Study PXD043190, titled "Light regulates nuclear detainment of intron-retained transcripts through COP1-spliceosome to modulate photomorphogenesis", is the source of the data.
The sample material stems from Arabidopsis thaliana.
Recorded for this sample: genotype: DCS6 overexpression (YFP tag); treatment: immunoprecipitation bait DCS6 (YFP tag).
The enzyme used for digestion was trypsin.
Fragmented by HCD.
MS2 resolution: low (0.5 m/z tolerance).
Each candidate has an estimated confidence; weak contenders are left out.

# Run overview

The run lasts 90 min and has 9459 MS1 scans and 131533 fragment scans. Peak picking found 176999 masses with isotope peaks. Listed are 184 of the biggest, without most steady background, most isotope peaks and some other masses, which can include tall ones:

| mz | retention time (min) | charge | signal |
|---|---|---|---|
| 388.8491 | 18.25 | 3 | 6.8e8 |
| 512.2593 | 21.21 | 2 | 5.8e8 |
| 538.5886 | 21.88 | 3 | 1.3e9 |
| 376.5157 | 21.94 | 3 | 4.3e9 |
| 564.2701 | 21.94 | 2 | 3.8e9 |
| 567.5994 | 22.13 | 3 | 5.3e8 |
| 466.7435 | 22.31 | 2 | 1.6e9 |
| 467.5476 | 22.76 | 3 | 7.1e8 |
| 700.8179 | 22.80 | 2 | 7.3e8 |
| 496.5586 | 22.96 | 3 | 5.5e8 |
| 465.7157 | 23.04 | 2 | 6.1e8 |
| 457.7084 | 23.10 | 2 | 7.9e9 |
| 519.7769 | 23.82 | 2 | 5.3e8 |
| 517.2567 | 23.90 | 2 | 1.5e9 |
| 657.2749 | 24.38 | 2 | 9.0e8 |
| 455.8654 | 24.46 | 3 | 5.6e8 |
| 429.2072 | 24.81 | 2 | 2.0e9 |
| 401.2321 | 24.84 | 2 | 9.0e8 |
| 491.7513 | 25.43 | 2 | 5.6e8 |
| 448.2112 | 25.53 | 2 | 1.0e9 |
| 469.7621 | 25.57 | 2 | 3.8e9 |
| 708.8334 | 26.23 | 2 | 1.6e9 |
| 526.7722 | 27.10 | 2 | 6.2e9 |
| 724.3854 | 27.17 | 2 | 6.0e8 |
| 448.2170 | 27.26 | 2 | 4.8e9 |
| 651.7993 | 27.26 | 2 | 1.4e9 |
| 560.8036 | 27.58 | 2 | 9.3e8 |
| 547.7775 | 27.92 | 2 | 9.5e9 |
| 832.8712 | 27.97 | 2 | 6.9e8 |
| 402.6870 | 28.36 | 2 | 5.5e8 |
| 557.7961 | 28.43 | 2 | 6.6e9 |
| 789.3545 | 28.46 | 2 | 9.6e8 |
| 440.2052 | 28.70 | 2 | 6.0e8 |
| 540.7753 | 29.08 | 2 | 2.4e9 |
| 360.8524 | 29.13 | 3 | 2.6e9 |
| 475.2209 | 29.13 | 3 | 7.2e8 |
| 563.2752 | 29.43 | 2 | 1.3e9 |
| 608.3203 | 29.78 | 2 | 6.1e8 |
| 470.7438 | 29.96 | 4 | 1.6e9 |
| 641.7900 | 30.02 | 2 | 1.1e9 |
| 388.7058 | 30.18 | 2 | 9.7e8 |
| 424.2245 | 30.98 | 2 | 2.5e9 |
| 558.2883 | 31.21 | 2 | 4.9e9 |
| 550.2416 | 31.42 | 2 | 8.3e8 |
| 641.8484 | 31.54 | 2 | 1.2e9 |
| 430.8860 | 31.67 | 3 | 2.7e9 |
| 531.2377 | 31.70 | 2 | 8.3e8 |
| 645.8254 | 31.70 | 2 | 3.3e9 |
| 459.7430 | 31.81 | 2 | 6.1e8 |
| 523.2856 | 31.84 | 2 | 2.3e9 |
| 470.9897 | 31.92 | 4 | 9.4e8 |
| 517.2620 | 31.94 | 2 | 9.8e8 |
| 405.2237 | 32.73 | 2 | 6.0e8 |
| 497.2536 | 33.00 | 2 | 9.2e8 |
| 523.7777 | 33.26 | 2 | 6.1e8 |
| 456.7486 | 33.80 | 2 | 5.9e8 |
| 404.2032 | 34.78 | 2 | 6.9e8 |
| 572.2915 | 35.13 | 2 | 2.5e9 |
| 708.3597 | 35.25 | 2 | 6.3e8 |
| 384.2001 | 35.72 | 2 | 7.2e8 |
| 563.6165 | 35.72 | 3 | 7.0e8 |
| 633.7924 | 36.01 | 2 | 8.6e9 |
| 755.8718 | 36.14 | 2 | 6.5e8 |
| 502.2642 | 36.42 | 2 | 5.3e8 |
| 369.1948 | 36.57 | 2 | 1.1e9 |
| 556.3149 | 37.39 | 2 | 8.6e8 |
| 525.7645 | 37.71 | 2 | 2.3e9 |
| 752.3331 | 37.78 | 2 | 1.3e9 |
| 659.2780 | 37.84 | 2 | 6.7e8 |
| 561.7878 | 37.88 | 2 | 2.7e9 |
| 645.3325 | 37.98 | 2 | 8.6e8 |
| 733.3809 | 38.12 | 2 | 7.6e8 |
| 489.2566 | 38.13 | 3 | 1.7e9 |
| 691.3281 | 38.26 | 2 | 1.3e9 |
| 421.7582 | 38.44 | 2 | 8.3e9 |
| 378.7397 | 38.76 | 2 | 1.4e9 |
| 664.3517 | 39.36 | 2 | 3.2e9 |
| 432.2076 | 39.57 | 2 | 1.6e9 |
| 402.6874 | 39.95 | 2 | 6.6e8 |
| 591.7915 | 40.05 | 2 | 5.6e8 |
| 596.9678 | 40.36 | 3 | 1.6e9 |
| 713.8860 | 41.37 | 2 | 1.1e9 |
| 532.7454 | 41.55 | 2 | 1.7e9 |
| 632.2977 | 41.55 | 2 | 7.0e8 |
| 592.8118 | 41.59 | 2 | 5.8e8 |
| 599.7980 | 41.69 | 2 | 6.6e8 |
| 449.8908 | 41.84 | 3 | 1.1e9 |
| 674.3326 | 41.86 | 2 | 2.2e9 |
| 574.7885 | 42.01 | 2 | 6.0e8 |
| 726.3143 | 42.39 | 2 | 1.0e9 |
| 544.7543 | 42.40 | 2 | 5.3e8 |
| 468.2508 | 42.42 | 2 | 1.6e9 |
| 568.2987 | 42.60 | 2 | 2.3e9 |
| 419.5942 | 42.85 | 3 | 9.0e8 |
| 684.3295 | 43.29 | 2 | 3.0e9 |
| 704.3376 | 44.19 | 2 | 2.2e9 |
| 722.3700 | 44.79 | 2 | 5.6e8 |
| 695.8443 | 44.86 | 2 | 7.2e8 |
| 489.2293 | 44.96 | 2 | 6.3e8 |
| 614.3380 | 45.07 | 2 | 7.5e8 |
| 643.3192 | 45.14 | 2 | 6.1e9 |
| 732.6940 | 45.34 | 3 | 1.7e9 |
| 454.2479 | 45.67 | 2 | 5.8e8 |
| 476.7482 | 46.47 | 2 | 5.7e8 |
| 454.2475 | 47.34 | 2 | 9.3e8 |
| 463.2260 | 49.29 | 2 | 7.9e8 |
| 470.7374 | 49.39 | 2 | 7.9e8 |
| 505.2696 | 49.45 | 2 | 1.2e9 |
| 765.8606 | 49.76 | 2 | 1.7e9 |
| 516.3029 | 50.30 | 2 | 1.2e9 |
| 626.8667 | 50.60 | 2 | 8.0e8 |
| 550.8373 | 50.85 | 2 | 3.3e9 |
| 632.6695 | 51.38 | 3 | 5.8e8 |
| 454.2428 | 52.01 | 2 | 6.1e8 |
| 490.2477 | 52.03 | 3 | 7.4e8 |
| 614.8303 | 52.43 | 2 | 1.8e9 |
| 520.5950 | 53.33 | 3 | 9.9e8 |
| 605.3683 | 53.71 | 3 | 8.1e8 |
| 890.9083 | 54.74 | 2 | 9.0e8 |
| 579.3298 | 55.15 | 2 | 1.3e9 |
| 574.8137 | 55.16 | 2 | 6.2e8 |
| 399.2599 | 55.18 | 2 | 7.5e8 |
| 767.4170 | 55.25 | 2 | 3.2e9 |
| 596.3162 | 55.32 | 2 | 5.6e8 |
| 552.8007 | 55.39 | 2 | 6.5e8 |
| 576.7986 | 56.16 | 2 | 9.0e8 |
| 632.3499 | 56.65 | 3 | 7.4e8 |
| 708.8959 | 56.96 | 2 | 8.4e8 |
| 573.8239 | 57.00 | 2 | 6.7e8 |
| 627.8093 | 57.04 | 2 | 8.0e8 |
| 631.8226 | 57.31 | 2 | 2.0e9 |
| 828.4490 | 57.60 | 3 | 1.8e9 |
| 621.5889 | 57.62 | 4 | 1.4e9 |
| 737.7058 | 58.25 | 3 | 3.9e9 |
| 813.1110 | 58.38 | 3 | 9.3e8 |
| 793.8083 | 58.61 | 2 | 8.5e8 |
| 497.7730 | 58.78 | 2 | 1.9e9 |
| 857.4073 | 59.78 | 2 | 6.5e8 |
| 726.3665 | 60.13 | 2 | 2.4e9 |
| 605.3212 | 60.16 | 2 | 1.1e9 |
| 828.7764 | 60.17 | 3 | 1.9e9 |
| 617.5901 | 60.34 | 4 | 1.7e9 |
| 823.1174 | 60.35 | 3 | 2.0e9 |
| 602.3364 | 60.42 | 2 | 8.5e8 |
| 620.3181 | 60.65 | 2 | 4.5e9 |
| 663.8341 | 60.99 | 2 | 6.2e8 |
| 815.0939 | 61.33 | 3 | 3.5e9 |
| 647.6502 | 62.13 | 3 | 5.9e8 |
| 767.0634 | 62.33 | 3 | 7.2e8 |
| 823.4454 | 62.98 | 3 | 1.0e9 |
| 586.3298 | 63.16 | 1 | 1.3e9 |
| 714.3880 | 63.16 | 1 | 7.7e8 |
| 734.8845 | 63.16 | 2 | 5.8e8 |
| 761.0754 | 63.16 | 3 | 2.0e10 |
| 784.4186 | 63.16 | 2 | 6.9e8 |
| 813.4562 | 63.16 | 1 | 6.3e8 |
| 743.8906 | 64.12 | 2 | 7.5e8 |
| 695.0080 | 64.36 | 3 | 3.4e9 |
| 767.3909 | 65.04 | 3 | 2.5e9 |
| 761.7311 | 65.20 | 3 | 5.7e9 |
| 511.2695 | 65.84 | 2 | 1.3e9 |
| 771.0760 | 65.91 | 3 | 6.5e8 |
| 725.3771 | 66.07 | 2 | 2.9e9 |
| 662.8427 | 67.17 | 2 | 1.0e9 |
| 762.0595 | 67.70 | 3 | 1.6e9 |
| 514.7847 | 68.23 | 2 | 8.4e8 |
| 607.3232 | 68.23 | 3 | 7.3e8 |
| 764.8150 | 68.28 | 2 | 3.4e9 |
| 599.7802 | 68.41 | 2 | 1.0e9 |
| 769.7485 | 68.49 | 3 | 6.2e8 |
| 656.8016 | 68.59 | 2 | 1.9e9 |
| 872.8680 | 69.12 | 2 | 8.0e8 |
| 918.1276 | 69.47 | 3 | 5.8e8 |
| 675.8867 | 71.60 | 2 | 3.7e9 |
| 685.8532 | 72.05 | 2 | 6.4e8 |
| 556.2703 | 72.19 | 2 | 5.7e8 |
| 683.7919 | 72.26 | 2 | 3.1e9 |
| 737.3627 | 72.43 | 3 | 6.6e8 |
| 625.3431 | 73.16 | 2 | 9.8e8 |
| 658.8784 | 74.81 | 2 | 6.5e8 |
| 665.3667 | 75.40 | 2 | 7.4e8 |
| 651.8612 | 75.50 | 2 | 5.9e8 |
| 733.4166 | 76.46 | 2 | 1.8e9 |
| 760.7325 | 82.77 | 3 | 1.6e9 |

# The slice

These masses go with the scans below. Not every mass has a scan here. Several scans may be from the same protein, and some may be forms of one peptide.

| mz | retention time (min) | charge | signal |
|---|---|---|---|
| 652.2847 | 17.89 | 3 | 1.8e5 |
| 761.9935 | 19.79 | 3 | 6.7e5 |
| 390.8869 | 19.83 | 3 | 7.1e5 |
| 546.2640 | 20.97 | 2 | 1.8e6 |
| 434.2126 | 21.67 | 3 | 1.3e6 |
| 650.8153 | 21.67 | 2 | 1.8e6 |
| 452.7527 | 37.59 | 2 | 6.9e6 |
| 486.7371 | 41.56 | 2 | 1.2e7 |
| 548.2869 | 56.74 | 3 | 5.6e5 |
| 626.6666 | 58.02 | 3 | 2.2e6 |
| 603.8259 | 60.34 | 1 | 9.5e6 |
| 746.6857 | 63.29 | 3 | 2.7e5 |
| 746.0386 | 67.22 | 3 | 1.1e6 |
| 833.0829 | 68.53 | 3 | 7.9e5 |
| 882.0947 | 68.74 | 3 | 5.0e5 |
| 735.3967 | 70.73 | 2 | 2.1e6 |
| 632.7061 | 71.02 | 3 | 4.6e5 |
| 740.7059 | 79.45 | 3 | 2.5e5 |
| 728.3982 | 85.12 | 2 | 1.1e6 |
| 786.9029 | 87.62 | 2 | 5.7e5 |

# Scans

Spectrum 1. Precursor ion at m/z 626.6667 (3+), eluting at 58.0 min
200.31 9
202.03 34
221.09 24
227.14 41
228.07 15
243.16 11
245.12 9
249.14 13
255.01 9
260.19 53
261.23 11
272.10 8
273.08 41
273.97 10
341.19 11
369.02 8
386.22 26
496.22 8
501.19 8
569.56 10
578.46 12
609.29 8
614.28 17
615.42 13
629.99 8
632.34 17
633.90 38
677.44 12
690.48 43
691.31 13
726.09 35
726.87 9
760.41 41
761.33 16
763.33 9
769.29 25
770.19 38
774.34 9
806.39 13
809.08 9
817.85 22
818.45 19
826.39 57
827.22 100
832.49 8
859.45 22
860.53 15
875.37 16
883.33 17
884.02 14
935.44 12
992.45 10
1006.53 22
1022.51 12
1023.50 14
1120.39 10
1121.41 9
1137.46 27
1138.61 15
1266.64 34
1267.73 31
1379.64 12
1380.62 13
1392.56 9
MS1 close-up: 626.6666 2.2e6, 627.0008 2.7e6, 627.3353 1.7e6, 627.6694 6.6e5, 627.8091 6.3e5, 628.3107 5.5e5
Suggested sequence: LINSAIEDYVKQEDLK
Confidence: near certain
Ion assignments: 227.14 -> b2+, 243.16 -> y2-NH3+, 260.19 -> y2+, 341.19 -> b3+, 501.19 -> b9-H2O++, 569.56 -> y9++, 614.28 -> y5-H2O+, 632.34 -> y5+, 633.90 -> y10++, 690.48 -> y11++, 726.09 -> y12++, 760.41 -> y6+, 761.33 -> y6+ M+1, 769.29 -> y13++, 826.39 -> y14++, 859.45 -> y7+, 860.53 -> y7+ M+1, 883.33 -> y15++, 1022.51 -> y8+, 1137.46 -> y9+, 1138.61 -> y9+ M+1, 1266.64 -> y10+, 1267.73 -> y10+ M+1, 1379.64 -> y11+, 1380.62 -> y11+ M+1

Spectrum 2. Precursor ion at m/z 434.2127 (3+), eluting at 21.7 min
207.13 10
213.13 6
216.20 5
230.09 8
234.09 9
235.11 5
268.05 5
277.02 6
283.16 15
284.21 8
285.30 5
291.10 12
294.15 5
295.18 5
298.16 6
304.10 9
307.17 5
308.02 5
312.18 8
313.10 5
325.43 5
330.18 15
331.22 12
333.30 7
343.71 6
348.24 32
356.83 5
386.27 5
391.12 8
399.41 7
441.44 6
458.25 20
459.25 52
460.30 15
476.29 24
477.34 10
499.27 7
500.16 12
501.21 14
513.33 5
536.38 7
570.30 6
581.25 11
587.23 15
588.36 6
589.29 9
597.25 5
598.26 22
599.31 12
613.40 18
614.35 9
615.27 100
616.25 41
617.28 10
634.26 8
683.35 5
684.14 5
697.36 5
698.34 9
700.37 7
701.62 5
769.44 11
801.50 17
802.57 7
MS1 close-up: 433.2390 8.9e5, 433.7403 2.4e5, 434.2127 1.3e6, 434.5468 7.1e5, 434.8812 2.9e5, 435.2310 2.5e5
Suggested sequence: DNDRNPIQGGSK
Confidence: near certain
Ion assignments: 216.20 -> y2-H2O+, 230.09 -> b2+, 234.09 -> y2+, 291.10 -> y3+, 295.18 -> y6++, 330.18 -> y4-H2O+, 343.71 -> y7++, 348.24 -> y4+, 356.83 -> b6++, 458.25 -> y5-H2O+, 459.25 -> y5-NH3+, 460.30 -> y5-NH3+ M+1, 476.29 -> y5+, 501.21 -> b4+, 536.38 -> y10++, 587.23 -> a5+, 589.29 -> y6+, 597.25 -> b5-H2O+, 598.26 -> b5-NH3+, 615.27 -> b5+, 616.25 -> b5+ M+1

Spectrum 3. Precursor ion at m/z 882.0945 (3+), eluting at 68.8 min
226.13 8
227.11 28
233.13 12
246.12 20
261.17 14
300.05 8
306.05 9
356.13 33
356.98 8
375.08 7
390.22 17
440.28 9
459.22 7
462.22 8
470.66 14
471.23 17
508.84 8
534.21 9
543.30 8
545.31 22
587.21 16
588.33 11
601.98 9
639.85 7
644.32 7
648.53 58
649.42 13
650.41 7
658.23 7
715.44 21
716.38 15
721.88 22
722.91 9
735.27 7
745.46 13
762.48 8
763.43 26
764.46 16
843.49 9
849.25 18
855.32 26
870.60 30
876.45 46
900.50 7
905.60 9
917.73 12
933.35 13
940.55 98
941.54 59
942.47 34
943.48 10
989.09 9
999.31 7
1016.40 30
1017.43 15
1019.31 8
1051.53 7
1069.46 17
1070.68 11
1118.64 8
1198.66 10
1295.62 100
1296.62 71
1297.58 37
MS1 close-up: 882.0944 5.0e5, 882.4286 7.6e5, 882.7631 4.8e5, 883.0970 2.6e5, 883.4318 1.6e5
Suggested sequence: M[+15.9949]LEGSTQPGVWFPEEPQGIAVEAR
Confidence: near certain
Ion assignments: 233.13 -> a2+, 246.12 -> y2+, 261.17 -> b2+, 375.08 -> y3+, 390.22 -> b3+, 459.22 -> b9++, 534.21 -> b5+, 545.31 -> y5+, 601.98 -> b11++, 648.53 -> y12++, 715.44 -> y7+, 721.88 -> y13++, 735.27 -> a7+, 763.43 -> b7+, 764.46 -> b7+ M+1, 843.49 -> y8+, 876.45 -> prec-H2O+++, 900.50 -> b9-NH3+, 940.55 -> y9+, 1016.40 -> b10+, 1017.43 -> b10+ M+1, 1051.53 -> y10-H2O+, 1069.46 -> y10+, 1198.66 -> y11+, 1295.62 -> y12+, 1296.62 -> y12+ M+1

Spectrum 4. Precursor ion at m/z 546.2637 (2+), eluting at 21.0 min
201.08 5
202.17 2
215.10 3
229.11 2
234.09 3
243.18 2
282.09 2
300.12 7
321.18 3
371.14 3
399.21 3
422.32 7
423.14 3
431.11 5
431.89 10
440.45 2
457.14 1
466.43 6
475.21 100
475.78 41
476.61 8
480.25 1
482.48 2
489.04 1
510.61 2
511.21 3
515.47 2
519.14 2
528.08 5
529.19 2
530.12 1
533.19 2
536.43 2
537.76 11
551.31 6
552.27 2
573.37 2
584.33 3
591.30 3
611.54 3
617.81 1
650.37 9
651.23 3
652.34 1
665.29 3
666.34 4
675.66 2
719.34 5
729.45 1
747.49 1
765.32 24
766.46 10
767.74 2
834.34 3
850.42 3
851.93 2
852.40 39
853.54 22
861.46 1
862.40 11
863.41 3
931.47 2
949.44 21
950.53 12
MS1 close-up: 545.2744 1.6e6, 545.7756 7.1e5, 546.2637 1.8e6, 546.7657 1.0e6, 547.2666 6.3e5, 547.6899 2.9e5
Suggested sequence: AAPSDVETSSK
Confidence: near certain
Ion assignments: 234.09 -> y2+, 321.18 -> y3+, 422.32 -> y4+, 475.21 -> y9++, 533.19 -> y5-H2O+, 551.31 -> y5+, 552.27 -> y5+ M+1, 650.37 -> y6+, 651.23 -> y6+ M+1, 765.32 -> y7+, 766.46 -> y7+ M+1, 834.34 -> y8-H2O+, 852.40 -> y8+, 853.54 -> y8+ M+1, 949.44 -> y9+, 950.53 -> y9+ M+1

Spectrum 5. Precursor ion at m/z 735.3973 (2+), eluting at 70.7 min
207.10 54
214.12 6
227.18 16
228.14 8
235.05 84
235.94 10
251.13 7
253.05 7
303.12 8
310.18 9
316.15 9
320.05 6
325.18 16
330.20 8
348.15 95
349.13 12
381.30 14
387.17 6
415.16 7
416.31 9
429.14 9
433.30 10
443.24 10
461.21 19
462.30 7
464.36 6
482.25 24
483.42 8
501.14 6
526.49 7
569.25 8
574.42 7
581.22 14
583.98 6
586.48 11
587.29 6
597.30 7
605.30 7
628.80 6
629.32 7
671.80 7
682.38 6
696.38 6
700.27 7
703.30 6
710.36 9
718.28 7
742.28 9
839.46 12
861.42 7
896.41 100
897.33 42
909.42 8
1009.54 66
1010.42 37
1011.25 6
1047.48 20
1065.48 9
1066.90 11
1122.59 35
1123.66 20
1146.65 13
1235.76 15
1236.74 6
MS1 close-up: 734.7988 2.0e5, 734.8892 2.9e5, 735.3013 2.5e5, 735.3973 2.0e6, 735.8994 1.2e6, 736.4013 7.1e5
Suggested sequence: SFLLLGEEVTAYK
Confidence: near certain
Ion assignments: 207.10 -> a2+, 235.05 -> b2+, 310.18 -> y2+, 320.05 -> a3+, 330.20 -> b3-H2O+, 348.15 -> b3+, 381.30 -> y3+, 433.30 -> a4+, 443.24 -> b4-H2O+, 461.21 -> b4+, 462.30 -> b4+ M+1, 464.36 -> y4-H2O+, 482.25 -> y4+, 483.42 -> y4+ M+1, 574.42 -> b5+, 581.22 -> y5+, 710.36 -> y6+, 839.46 -> y7+, 861.42 -> a8+, 896.41 -> y8+, 897.33 -> y8+ M+1, 1009.54 -> y9+, 1010.42 -> y9+ M+1, 1122.59 -> y10+, 1123.66 -> y10+ M+1, 1235.76 -> y11+, 1236.74 -> y11+ M+1

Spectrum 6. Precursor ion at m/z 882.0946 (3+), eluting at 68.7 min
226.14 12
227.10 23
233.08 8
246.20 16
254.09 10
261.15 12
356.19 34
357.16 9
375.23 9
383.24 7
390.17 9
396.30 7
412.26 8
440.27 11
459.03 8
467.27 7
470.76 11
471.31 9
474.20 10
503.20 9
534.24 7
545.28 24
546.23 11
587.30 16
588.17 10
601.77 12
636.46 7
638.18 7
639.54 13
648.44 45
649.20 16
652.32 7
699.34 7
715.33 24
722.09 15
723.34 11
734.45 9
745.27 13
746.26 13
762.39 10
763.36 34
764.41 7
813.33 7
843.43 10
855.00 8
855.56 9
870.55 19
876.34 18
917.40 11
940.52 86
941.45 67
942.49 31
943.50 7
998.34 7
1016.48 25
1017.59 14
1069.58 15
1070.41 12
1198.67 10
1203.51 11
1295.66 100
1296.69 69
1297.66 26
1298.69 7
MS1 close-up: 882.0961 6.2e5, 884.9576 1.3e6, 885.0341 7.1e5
Same precursor as scan 3 and at about the same time. The peaks in common include scan 3's y7+, y8+, y9+, y10+, y11+, y12+, y12++ and y13++.
Suggested sequence: M[+15.9949]LEGSTQPGVWFPEEPQGIAVEAR
Confidence: near certain
Ion assignments: 233.08 -> a2+, 246.20 -> y2+, 261.15 -> b2+, 375.23 -> y3+, 390.17 -> b3+, 470.76 -> y9++, 474.20 -> y4+, 534.24 -> b5+, 545.28 -> y5+, 546.23 -> y5+ M+1, 648.44 -> y12++, 715.33 -> y7+, 722.09 -> y13++, 745.27 -> b7-H2O+, 763.36 -> b7+, 764.41 -> b7+ M+1, 843.43 -> y8+, 855.56 -> y15-H2O++, 876.34 -> prec-H2O+++, 917.40 -> b9+, 940.52 -> y9+, 998.34 -> b10-H2O+, 1016.48 -> b10+, 1017.59 -> b10+ M+1, 1069.58 -> y10+, 1070.41 -> y10+ M+1, 1198.67 -> y11+, 1295.66 -> y12+, 1296.69 -> y12+ M+1

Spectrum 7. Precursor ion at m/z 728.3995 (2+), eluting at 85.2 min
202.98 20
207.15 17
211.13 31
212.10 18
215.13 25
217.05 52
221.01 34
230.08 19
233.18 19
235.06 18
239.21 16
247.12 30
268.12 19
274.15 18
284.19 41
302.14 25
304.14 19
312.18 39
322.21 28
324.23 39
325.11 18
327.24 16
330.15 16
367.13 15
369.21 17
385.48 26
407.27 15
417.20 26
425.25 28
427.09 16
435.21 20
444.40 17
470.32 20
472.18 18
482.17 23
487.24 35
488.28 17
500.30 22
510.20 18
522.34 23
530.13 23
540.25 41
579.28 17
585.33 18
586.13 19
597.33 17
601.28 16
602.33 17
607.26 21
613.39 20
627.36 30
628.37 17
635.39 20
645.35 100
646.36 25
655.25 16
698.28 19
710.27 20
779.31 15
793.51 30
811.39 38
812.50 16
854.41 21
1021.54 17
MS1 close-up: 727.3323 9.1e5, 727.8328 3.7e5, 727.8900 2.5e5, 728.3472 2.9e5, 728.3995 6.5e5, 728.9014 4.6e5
Suggested sequence: GLLTDPTLPLLTDS
Confidence: near certain
Ion assignments: 221.01 -> y2+, 284.19 -> b3+, 304.14 -> y3-H2O+, 322.21 -> y3+, 367.13 -> b4-H2O+, 417.20 -> y4-H2O+, 435.21 -> y4+, 482.17 -> b5-H2O+, 500.30 -> b5+, 579.28 -> b6-H2O+, 597.33 -> b6+, 645.35 -> y6+, 646.36 -> y6+ M+1, 698.28 -> b7+, 793.51 -> b8-H2O+, 811.39 -> b8+, 812.50 -> b8+ M+1, 1021.54 -> b10+

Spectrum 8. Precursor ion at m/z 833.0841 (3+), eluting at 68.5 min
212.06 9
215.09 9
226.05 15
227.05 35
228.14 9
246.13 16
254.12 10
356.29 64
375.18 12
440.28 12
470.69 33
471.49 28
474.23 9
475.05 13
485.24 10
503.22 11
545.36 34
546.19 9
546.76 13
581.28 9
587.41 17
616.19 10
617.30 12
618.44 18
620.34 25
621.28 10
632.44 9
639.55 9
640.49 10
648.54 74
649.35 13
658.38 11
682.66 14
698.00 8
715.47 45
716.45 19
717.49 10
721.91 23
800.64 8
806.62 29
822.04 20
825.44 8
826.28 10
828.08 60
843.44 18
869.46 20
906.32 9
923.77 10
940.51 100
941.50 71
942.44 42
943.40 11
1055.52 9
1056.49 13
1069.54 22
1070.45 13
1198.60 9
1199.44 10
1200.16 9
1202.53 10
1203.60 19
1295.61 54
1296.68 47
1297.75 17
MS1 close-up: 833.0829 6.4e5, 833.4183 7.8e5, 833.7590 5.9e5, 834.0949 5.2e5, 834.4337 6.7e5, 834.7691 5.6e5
Relative to scan 3, this peptide measures about 147.03 Da lighter. Shared peaks include scan 3's y7+, y8+, y9+, y10+, y11+, y12+, y12++ and y13++. Moved by the same mass: scan 3's b7+ to 616.19 (b6+ here), b10+ to 869.46 (b9+ here).
Suggested sequence: LEGSTQPGVWFPEEPQGIAVEAR
Confidence: near certain
Ion assignments: 215.09 -> a2+, 246.13 -> y2+, 375.18 -> y3+, 470.69 -> y9++, 474.23 -> y4+, 545.36 -> y5+, 546.19 -> y5+ M+1, 616.19 -> b6+, 648.54 -> y12++, 658.38 -> y6+, 715.47 -> y7+, 716.45 -> y7+ M+1, 721.91 -> y13++, 825.44 -> y8-H2O+, 828.08 -> b15++, 843.44 -> y8+, 869.46 -> b9+, 940.51 -> y9+, 1055.52 -> b10+, 1056.49 -> y19++, 1069.54 -> y10+, 1070.45 -> y10+ M+1, 1198.60 -> y11+, 1202.53 -> b11+, 1295.61 -> y12+, 1296.68 -> y12+ M+1

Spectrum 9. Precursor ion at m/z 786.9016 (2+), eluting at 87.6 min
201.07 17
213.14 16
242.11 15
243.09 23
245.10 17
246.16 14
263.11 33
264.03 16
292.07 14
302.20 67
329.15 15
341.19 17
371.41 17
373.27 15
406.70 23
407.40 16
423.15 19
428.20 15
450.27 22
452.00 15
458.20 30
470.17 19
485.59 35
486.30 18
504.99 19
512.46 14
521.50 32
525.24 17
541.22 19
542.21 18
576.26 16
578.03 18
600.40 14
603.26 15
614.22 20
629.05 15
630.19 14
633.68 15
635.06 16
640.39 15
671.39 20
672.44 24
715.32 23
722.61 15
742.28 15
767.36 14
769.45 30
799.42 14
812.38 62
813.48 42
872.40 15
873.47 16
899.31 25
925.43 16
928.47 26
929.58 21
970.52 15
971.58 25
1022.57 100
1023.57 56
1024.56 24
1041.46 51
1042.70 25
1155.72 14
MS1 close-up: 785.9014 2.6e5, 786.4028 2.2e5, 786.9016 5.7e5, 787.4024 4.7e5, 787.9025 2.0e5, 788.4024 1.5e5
Suggested sequence: LENQDAIDAAIVGML
Confidence: likely
Next best: IENQDAIDAAIVGML (long shot)
Leucine and isoleucine cannot be told apart here.
Ion assignments, taking the likeliest candidate: 243.09 -> b2+, 245.10 -> y2-H2O+, 263.11 -> y2+, 302.20 -> y3-H2O+, 329.15 -> a3+, 603.26 -> y6+, 671.39 -> b6+, 767.36 -> b7-NH3+, 899.31 -> b8+, 970.52 -> b9+, 1041.46 -> b10+

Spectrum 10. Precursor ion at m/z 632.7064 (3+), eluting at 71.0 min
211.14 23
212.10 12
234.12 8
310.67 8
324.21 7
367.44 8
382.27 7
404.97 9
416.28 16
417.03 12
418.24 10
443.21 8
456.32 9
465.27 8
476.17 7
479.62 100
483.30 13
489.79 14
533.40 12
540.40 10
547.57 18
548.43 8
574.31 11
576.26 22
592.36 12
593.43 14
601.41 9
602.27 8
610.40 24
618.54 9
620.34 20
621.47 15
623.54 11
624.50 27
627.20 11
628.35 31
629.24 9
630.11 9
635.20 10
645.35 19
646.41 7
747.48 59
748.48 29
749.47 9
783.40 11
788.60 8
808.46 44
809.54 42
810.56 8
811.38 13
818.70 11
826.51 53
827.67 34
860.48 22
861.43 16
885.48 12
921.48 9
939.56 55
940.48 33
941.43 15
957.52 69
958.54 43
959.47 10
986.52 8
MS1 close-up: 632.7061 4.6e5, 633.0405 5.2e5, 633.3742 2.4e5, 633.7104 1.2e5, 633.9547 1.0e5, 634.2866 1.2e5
Suggested sequence: KGLLTDPTLPLLTDSALK
Confidence: near certain
Ion assignments: 418.24 -> y4+, 479.62 -> y9++, 533.40 -> y5+, 610.40 -> b6-H2O+, 628.35 -> b6+, 629.24 -> b6+ M+1, 635.20 -> y12++, 747.48 -> y7+, 748.48 -> y7+ M+1, 783.40 -> b15++, 808.46 -> b8-H2O+, 826.51 -> b8+, 827.67 -> b8+ M+1, 860.48 -> y8+, 861.43 -> y8+ M+1, 939.56 -> b9+, 940.48 -> b9+ M+1, 957.52 -> y9+, 958.54 -> y9+ M+1

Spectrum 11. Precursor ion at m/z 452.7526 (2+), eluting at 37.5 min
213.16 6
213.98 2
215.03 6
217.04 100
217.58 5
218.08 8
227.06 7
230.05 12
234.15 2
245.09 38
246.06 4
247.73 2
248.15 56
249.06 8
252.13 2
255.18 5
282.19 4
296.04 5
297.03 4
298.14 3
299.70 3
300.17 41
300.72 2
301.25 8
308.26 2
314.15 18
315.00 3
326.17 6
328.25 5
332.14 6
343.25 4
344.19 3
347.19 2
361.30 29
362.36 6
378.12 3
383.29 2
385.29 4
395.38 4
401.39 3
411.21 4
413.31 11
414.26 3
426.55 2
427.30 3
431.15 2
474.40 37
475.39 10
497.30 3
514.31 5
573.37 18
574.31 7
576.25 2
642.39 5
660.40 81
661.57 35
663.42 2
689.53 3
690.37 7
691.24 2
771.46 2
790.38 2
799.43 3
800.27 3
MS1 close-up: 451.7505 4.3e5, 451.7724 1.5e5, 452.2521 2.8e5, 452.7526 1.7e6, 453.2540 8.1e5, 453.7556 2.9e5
Suggested sequence: DESVLITK
Confidence: near certain
Ion assignments: 217.04 -> a2+, 227.06 -> b2-H2O+, 245.09 -> b2+, 248.15 -> y2+, 314.15 -> b3-H2O+, 332.14 -> b3+, 343.25 -> y3-H2O+, 361.30 -> y3+, 362.36 -> y3+ M+1, 413.31 -> b4-H2O+, 414.26 -> b4-H2O+ M+1, 431.15 -> b4+, 474.40 -> y4+, 475.39 -> y4+ M+1, 573.37 -> y5+, 574.31 -> y5+ M+1, 642.39 -> y6-H2O+, 660.40 -> y6+, 661.57 -> y6+ M+1, 771.46 -> y7-H2O+

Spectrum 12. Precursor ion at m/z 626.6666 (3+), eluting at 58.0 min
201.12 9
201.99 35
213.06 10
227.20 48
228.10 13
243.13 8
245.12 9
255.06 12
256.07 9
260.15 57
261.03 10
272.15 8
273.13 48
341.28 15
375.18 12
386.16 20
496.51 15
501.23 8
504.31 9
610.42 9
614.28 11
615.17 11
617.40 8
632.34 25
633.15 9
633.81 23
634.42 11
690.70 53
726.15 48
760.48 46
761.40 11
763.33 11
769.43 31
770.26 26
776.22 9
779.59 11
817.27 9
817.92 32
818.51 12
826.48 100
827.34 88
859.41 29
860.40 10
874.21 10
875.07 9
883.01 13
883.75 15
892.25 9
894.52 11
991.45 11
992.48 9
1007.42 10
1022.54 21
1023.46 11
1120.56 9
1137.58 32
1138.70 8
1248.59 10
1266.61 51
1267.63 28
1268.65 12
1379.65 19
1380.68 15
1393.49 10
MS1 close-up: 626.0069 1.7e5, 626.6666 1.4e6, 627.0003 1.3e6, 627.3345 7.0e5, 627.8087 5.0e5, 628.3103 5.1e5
The same precursor as scan 1 and at about the same time. Recurring here: scan 1's y10+, y10++, y11+, y11++, y12++, y13++, y14++ and y15++.
Suggested sequence: LINSAIEDYVKQEDLK
Confidence: near certain
Ion assignments: 227.20 -> b2+, 243.13 -> y2-NH3+, 260.15 -> y2+, 341.28 -> b3+, 375.18 -> y3+, 501.23 -> b9-H2O++, 504.31 -> y4+, 614.28 -> y5-H2O+, 632.34 -> y5+, 633.15 -> y5+ M+1, 633.81 -> y10++, 690.70 -> y11++, 726.15 -> y12++, 760.48 -> y6+, 761.40 -> y6+ M+1, 769.43 -> y13++, 826.48 -> y14++, 859.41 -> y7+, 860.40 -> y7+ M+1, 883.01 -> y15++, 1022.54 -> y8+, 1023.46 -> y8+ M+1, 1120.56 -> y9-NH3+, 1137.58 -> y9+, 1138.70 -> y9+ M+1, 1248.59 -> y10-H2O+, 1266.61 -> y10+, 1267.63 -> y10+ M+1, 1379.65 -> y11+, 1380.68 -> y11+ M+1

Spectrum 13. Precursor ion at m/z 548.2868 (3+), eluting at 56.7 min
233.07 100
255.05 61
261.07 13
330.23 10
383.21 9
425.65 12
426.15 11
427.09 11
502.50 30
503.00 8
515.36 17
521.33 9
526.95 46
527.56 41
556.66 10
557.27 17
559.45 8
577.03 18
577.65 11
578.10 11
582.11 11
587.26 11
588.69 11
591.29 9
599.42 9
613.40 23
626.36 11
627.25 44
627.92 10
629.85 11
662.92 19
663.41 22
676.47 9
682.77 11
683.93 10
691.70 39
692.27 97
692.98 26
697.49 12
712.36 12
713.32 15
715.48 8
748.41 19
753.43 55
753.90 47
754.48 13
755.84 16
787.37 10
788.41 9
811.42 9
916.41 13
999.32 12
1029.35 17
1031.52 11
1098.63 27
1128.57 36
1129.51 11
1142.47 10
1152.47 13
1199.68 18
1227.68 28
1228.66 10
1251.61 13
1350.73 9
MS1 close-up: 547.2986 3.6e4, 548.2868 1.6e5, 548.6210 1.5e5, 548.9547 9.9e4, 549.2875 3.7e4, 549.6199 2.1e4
Suggested sequence: M[+15.9949]LETSLRDVDLVVH
Confidence: near certain
Ion assignments: 233.07 -> a2+, 255.05 -> y2+, 261.07 -> b2+, 577.03 -> y10++, 588.69 -> b10++, 627.25 -> y11++, 663.41 -> y6-H2O+ or a6+, 692.27 -> y12++, 748.41 -> y13++, 1152.47 -> y10+

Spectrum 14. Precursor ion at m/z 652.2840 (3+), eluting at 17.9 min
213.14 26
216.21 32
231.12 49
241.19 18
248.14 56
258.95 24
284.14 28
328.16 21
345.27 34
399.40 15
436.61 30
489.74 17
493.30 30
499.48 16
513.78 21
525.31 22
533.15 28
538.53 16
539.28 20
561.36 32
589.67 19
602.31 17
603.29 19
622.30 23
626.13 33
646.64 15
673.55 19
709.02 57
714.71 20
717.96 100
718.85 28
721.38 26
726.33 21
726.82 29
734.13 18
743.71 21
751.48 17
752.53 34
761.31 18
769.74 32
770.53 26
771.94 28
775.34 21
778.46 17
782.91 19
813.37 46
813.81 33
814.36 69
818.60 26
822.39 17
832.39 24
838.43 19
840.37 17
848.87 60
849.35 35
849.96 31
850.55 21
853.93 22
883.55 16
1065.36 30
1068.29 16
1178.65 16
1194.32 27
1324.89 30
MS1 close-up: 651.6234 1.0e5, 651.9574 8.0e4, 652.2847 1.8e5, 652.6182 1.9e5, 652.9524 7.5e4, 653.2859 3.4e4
Suggested sequence: EEASSQEESKENETETK
Confidence: near certain
Ion assignments: 231.12 -> a2+, 248.14 -> y2+, 258.95 -> b2+, 436.61 -> b8-H2O++, 489.74 -> y8++, 513.78 -> y13+++, 533.15 -> y9++, 721.38 -> y6+, 726.33 -> y12++, 769.74 -> y13++, 813.37 -> y14++, 848.87 -> y15++, 1065.36 -> y9+, 1194.32 -> y10+

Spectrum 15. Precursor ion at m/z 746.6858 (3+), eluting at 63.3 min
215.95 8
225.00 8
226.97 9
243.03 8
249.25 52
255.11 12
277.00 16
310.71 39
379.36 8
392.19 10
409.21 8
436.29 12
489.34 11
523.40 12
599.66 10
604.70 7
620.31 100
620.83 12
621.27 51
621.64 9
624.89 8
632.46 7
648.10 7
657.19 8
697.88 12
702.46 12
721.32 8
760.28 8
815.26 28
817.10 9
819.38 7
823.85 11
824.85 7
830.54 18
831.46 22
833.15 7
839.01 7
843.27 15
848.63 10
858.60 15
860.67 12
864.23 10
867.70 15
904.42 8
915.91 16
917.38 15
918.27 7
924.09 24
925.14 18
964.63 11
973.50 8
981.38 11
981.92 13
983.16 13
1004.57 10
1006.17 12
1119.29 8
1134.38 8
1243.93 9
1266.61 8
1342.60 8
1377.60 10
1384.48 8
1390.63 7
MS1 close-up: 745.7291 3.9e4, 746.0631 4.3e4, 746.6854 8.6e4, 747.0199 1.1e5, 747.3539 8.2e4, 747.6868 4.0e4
Suggested sequence: YLDLSENHFDSSPIPSGFGR
Confidence: near certain
Ion assignments: 249.25 -> a2+, 277.00 -> b2+, 310.71 -> y6++, 379.36 -> y3+, 392.19 -> b3+, 436.29 -> y4+, 523.40 -> y5+, 620.31 -> y6+, 624.89 -> y12-H2O++, 702.46 -> y13++, 721.32 -> b6+, 823.85 -> y15++, 830.54 -> y8+, 858.60 -> b15++ or y16-H2O++, 867.70 -> y16++, 917.38 -> y9+, 918.27 -> y9+ M+1, 924.09 -> y17++, 981.92 -> y18++, 1004.57 -> y10+, 1266.61 -> y12+, 1390.63 -> b12-H2O+

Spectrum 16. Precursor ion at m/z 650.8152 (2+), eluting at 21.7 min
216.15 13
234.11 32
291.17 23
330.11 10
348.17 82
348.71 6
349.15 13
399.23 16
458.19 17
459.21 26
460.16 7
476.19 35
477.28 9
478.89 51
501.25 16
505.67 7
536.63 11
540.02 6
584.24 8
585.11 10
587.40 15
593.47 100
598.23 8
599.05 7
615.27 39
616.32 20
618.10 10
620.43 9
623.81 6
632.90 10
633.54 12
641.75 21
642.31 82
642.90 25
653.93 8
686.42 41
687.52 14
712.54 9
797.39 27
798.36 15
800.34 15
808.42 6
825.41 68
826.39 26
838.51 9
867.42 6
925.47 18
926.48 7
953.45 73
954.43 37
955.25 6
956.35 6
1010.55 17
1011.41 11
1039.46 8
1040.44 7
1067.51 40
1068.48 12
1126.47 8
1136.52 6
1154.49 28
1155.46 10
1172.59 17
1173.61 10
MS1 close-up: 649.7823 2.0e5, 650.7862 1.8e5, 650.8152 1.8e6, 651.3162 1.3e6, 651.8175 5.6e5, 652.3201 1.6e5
Same neutral mass as scan 2, in a different charge state and at about the same time. Recurring here: scan 2's b4+, b5+, y2+, y3+, y4+ and y5+.
Suggested sequence: DNDRNPIQGGSK
Confidence: near certain
Ion assignments: 216.15 -> y2-H2O+, 234.11 -> y2+, 291.17 -> y3+, 330.11 -> y4-H2O+, 348.17 -> y4+, 458.19 -> y5-H2O+, 459.21 -> y5-NH3+, 460.16 -> y5-NH3+ M+1, 476.19 -> y5+, 477.28 -> y5+ M+1, 478.89 -> y9++, 501.25 -> b4+, 505.67 -> b9++, 584.24 -> y11-H2O++, 593.47 -> y11++, 598.23 -> b5-NH3+, 615.27 -> b5+, 616.32 -> b5+ M+1, 642.31 -> prec-H2O++, 686.42 -> y7+, 687.52 -> y7+ M+1, 797.39 -> a7+, 800.34 -> y8+, 808.42 -> b7-NH3+, 825.41 -> b7+, 826.39 -> b7+ M+1, 925.47 -> a8+, 953.45 -> b8+, 954.43 -> b8+ M+1, 1010.55 -> b9+, 1011.41 -> b9+ M+1, 1039.46 -> a10+, 1067.51 -> b10+, 1068.48 -> b10+ M+1, 1136.52 -> b11-H2O+, 1154.49 -> b11+, 1155.46 -> b11+ M+1

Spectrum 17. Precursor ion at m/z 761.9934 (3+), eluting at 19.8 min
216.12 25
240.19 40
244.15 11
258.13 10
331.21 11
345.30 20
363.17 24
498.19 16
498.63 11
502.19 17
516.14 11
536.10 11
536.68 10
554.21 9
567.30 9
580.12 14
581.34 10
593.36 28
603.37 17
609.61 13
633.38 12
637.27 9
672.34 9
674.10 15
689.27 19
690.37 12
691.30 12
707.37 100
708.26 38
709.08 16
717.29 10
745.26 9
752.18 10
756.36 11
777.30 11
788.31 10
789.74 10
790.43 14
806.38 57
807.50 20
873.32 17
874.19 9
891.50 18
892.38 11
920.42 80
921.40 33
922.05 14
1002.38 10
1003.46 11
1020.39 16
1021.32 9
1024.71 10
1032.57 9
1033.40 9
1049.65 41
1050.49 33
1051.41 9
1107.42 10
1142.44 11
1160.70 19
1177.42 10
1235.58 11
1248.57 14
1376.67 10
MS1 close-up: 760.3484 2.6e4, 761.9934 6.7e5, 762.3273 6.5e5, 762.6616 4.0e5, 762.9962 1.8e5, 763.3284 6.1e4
Suggested sequence: EKEESSSNESQENVNTESEK
Confidence: near certain
Ion assignments: 240.19 -> b2-H2O+, 258.13 -> b2+, 363.17 -> y3+, 498.19 -> b4-H2O+, 516.14 -> b4+, 554.21 -> b10++, 593.36 -> y5+, 603.37 -> b5+, 672.34 -> b6-H2O+, 707.37 -> y6+, 708.26 -> y6+ M+1, 756.36 -> prec-H2O+++, 777.30 -> b7+, 806.38 -> y7+, 807.50 -> y7+ M+1, 873.32 -> b8-H2O+, 874.19 -> b8-H2O+ M+1, 891.50 -> b8+, 892.38 -> b8+ M+1, 920.42 -> y8+, 921.40 -> y8+ M+1, 1002.38 -> b9-H2O+, 1003.46 -> b9-NH3+, 1020.39 -> b9+, 1021.32 -> b9+ M+1, 1032.57 -> y9-NH3+, 1049.65 -> y9+, 1050.49 -> y9+ M+1, 1107.42 -> b10+, 1177.42 -> y10+, 1235.58 -> b11+

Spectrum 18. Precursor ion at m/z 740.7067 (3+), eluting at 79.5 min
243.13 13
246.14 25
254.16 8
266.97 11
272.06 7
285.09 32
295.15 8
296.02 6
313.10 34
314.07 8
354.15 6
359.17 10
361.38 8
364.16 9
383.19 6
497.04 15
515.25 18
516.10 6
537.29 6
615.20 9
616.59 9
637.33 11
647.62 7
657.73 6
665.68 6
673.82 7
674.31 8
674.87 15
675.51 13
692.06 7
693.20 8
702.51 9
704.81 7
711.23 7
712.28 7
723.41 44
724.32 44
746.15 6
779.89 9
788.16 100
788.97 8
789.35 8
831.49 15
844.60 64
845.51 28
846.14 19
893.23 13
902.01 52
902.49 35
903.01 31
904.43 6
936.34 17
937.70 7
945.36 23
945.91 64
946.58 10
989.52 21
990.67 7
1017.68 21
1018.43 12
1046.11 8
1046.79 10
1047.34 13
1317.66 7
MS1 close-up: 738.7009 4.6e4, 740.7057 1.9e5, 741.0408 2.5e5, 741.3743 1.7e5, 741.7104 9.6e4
Suggested sequence: EGGSSDLEVDRLMEELTLVK
Confidence: near certain
Ion assignments: 246.14 -> y2+, 313.10 -> b4-H2O+, 359.17 -> y3+, 515.25 -> b6-H2O+, 516.10 -> b6-H2O+ M+1, 616.59 -> y10++, 674.31 -> y11++, 702.51 -> y6+, 723.41 -> y12++, 788.16 -> y13++, 831.49 -> y7+, 844.60 -> y14++, 893.23 -> y15-H2O++, 902.01 -> y15++, 945.91 -> y16++, 1017.68 -> y18++, 1046.11 -> y19++

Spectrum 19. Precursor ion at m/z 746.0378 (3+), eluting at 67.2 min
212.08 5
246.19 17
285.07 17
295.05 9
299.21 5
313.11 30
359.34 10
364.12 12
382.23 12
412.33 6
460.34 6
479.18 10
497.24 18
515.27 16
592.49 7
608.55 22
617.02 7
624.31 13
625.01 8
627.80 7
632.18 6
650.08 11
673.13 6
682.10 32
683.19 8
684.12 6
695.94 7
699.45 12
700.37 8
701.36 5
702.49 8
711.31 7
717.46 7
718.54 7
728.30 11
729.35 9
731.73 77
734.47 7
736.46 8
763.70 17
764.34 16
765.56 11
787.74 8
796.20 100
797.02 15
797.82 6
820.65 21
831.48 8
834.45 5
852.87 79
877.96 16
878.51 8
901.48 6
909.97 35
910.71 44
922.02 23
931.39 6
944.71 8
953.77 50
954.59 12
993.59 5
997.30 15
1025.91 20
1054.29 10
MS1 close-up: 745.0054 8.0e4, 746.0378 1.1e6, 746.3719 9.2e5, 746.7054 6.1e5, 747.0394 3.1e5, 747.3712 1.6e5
Relative to scan 18, the neutral mass is about 15.99 Da heavier. Recurring here: scan 18's y2+, y3+, y6+ and y7+. Moved by the same mass, divided by the ion's charge: that scan's y10++ to 624.31, y11++ to 682.10, y12++ to 731.73, y13++ to 796.20, y14++ to 852.87.
Suggested sequence: EGGSSDLEVDRLM[+15.9949]EELTLVK
Confidence: near certain
Ion assignments: 246.19 -> y2+, 313.11 -> b4-H2O+, 359.34 -> y3+, 460.34 -> y4+, 515.27 -> b6-H2O+, 624.31 -> y10++, 682.10 -> y11++, 702.49 -> y6+, 731.73 -> y12++, 796.20 -> y13++, 831.48 -> y7+, 852.87 -> y14++, 909.97 -> y15++, 944.71 -> y16-H2O++, 953.77 -> y16++, 997.30 -> y17++, 1025.91 -> y18++, 1054.29 -> y19++

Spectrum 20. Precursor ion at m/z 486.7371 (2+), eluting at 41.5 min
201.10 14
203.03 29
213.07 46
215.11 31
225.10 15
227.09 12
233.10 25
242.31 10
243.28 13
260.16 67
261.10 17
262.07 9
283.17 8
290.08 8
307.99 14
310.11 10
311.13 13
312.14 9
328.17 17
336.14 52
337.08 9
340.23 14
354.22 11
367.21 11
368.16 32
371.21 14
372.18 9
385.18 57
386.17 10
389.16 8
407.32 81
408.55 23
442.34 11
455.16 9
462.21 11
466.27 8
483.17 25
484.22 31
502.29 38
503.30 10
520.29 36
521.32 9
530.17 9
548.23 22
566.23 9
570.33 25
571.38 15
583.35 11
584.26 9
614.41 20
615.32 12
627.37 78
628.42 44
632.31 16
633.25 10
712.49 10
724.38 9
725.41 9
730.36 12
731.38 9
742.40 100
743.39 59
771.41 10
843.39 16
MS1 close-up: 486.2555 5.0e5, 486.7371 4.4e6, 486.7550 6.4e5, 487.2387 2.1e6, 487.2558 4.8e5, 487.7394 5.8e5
Suggested sequence: ETDGYFIK
Confidence: near certain
Ion assignments: 203.03 -> a2+, 213.07 -> b2-H2O+, 260.16 -> y2+, 328.17 -> b3-H2O+, 385.18 -> b4-H2O+, 386.17 -> b4-H2O+ M+1, 389.16 -> y3-H2O+, 407.32 -> y3+, 548.23 -> b5-H2O+, 566.23 -> b5+, 570.33 -> y4+, 627.37 -> y5+, 724.38 -> y6-H2O+, 742.40 -> y6+, 743.39 -> y6+ M+1, 843.39 -> y7+

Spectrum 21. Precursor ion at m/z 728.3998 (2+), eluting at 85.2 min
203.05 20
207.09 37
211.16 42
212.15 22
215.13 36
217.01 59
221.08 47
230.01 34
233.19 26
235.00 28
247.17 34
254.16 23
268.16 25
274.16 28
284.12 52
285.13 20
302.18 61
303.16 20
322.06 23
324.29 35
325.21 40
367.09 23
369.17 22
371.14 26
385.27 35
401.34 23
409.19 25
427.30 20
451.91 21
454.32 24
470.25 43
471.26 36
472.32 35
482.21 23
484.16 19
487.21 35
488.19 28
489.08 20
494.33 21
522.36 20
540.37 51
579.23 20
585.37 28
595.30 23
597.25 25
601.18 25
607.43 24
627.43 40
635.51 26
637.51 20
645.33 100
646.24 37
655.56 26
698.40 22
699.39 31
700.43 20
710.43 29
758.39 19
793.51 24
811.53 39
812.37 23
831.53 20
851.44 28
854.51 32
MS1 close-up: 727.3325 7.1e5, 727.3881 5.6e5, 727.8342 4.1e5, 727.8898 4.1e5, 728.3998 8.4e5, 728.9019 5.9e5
Same precursor as scan 7 and at about the same time. Recurring here: that scan's b3+, b6+, b7+, b8+, y2+, y3+ and y6+.
Suggested sequence: GLLTDPTLPLLTDS
Confidence: near certain
Ion assignments: 203.05 -> y2-H2O+, 221.08 -> y2+, 284.12 -> b3+, 322.06 -> y3+, 385.27 -> b4+, 482.21 -> b5-H2O+, 579.23 -> b6-H2O+, 597.25 -> b6+, 645.33 -> y6+, 646.24 -> y6+ M+1, 698.40 -> b7+, 758.39 -> y7+, 793.51 -> b8-H2O+, 811.53 -> b8+, 812.37 -> b8+ M+1

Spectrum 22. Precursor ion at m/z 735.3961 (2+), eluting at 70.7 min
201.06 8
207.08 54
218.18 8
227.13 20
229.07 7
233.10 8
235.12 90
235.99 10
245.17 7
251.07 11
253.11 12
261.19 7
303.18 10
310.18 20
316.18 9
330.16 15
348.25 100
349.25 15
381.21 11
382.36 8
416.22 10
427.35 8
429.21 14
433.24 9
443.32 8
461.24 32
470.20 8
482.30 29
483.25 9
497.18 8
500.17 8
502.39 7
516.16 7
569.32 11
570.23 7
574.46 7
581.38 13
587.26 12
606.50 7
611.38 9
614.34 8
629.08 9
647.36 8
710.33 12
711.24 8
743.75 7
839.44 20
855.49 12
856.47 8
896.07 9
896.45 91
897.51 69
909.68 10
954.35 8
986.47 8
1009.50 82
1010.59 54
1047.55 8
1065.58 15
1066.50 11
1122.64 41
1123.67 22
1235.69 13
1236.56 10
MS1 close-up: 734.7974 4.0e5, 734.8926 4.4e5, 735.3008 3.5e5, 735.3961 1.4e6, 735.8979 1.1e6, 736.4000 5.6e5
The same precursor as scan 5 and at about the same time. The peaks in common include that scan's y4+, y5+, y6+, y7+, y8+, y9+, y10+ and y11+.
Suggested sequence: SFLLLGEEVTAYK
Confidence: near certain
Ion assignments: 207.08 -> a2+, 235.12 -> b2+, 310.18 -> y2+, 330.16 -> b3-H2O+, 348.25 -> b3+, 381.21 -> y3+, 433.24 -> a4+, 443.32 -> b4-H2O+, 461.24 -> b4+, 482.30 -> y4+, 483.25 -> y4+ M+1, 574.46 -> b5+, 581.38 -> y5+, 614.34 -> b6-NH3+, 710.33 -> y6+, 839.44 -> y7+, 896.45 -> y8+, 1009.50 -> y9+, 1010.59 -> y9+ M+1, 1122.64 -> y10+, 1123.67 -> y10+ M+1, 1235.69 -> y11+, 1236.56 -> y11+ M+1

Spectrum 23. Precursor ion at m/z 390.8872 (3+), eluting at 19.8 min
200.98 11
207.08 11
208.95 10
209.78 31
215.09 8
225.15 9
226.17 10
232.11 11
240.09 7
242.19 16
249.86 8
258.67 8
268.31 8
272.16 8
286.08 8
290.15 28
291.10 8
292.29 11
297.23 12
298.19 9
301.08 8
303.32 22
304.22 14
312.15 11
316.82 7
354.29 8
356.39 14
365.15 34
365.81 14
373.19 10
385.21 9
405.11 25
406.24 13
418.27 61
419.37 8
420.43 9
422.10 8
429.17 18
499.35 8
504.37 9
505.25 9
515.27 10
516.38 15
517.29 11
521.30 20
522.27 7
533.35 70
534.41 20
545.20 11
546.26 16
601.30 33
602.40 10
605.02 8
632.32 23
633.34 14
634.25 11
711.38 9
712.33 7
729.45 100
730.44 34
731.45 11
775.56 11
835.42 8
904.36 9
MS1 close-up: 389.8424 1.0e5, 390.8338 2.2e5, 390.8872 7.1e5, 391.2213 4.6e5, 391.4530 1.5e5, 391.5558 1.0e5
Suggested sequence: EALKPVDDRK
Confidence: near certain
Ion assignments: 209.78 -> y3++, 303.32 -> y2+, 316.82 -> y5++, 365.15 -> y6++, 385.21 -> prec-H2O+++, 418.27 -> y3+, 419.37 -> y3+ M+1, 515.27 -> y4-H2O+, 521.30 -> y9++ or b5-H2O+, 533.35 -> y4+, 534.41 -> y4+ M+1, 632.32 -> y5+, 729.45 -> y6+, 730.44 -> y6+ M+1

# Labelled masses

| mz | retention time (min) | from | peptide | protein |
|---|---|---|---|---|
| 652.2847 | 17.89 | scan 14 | EEASSQEESKENETETK | Uncharacterized protein (F4IKG5) |
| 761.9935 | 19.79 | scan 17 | EKEESSSNESQENVNTESEK | Uncharacterized protein (F4IKG5) |
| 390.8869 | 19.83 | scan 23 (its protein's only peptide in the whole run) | EALKPVDDRK | HMGB1 (rests on one peptide) |
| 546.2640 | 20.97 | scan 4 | AAPSDVETSSK | peptidylprolyl isomerase (A0A654EXL8) |
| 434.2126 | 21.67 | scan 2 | DNDRNPIQGGSK | PLDALPHA1 |
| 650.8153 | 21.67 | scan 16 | DNDRNPIQGGSK | PLDALPHA1 |
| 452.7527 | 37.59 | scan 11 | DESVLITK | peptidylprolyl isomerase (A0A654EXL8) |
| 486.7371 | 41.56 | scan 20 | ETDGYFIK | APS1 |
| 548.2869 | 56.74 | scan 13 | M[+15.9949]LETSLRDVDLVVH | At1g50450/F11F12_20 (Q94BZ0) |
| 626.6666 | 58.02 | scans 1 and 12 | LINSAIEDYVKQEDLK | peptidylprolyl isomerase (A0A654EXL8) |
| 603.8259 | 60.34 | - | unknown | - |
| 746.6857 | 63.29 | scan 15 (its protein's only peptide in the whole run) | YLDLSENHFDSSPIPSGFGR | RLP54 (rests on one peptide) |
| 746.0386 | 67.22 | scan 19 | EGGSSDLEVDRLM[+15.9949]EELTLVK | UGT73B1 |
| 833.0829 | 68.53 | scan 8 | LEGSTQPGVWFPEEPQGIAVEAR | At1g50450/F11F12_20 (Q94BZ0) |
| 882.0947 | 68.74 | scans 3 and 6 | M[+15.9949]LEGSTQPGVWFPEEPQGIAVEAR | At1g50450/F11F12_20 (Q94BZ0) |
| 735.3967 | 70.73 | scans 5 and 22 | SFLLLGEEVTAYK | At1g50450/F11F12_20 (Q94BZ0) |
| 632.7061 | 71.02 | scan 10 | KGLLTDPTLPLLTDSALK | HP30-1 |
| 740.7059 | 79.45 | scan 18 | EGGSSDLEVDRLMEELTLVK | UGT73B1 |
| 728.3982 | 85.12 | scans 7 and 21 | GLLTDPTLPLLTDS | HP30-1 |
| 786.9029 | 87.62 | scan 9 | LENQDAIDAAIVGML (I or L uncertain) | AHA11 (or a close relative) |

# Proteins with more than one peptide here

- Scans 1, 4, 11 and 12: 3 peptides of peptidylprolyl isomerase (AN1_LOCUS9475, A0A654EXL8). These scans cover residues 64-82 and 156-171 of its 207 residues.
- Scans 3, 5, 6, 8, 13 and 22: 4 peptides of At1g50450/F11F12_20 (At1g50450, Q94BZ0). These scans cover residues 100-113, 217-229 and 369-392 of its 428 residues.
- Scans 7, 10 and 21: 2 peptides of Chloroplastic import inner membrane translocase subunit HP30-1 (HP30-1, Q9SCK3). These scans cover residues 217-234 of its 261 residues.
- Scans 14 and 17: 2 peptides of Uncharacterized protein (At2g22795, F4IKG5). These scans cover residues 550-566 and 624-643 of its 734 residues.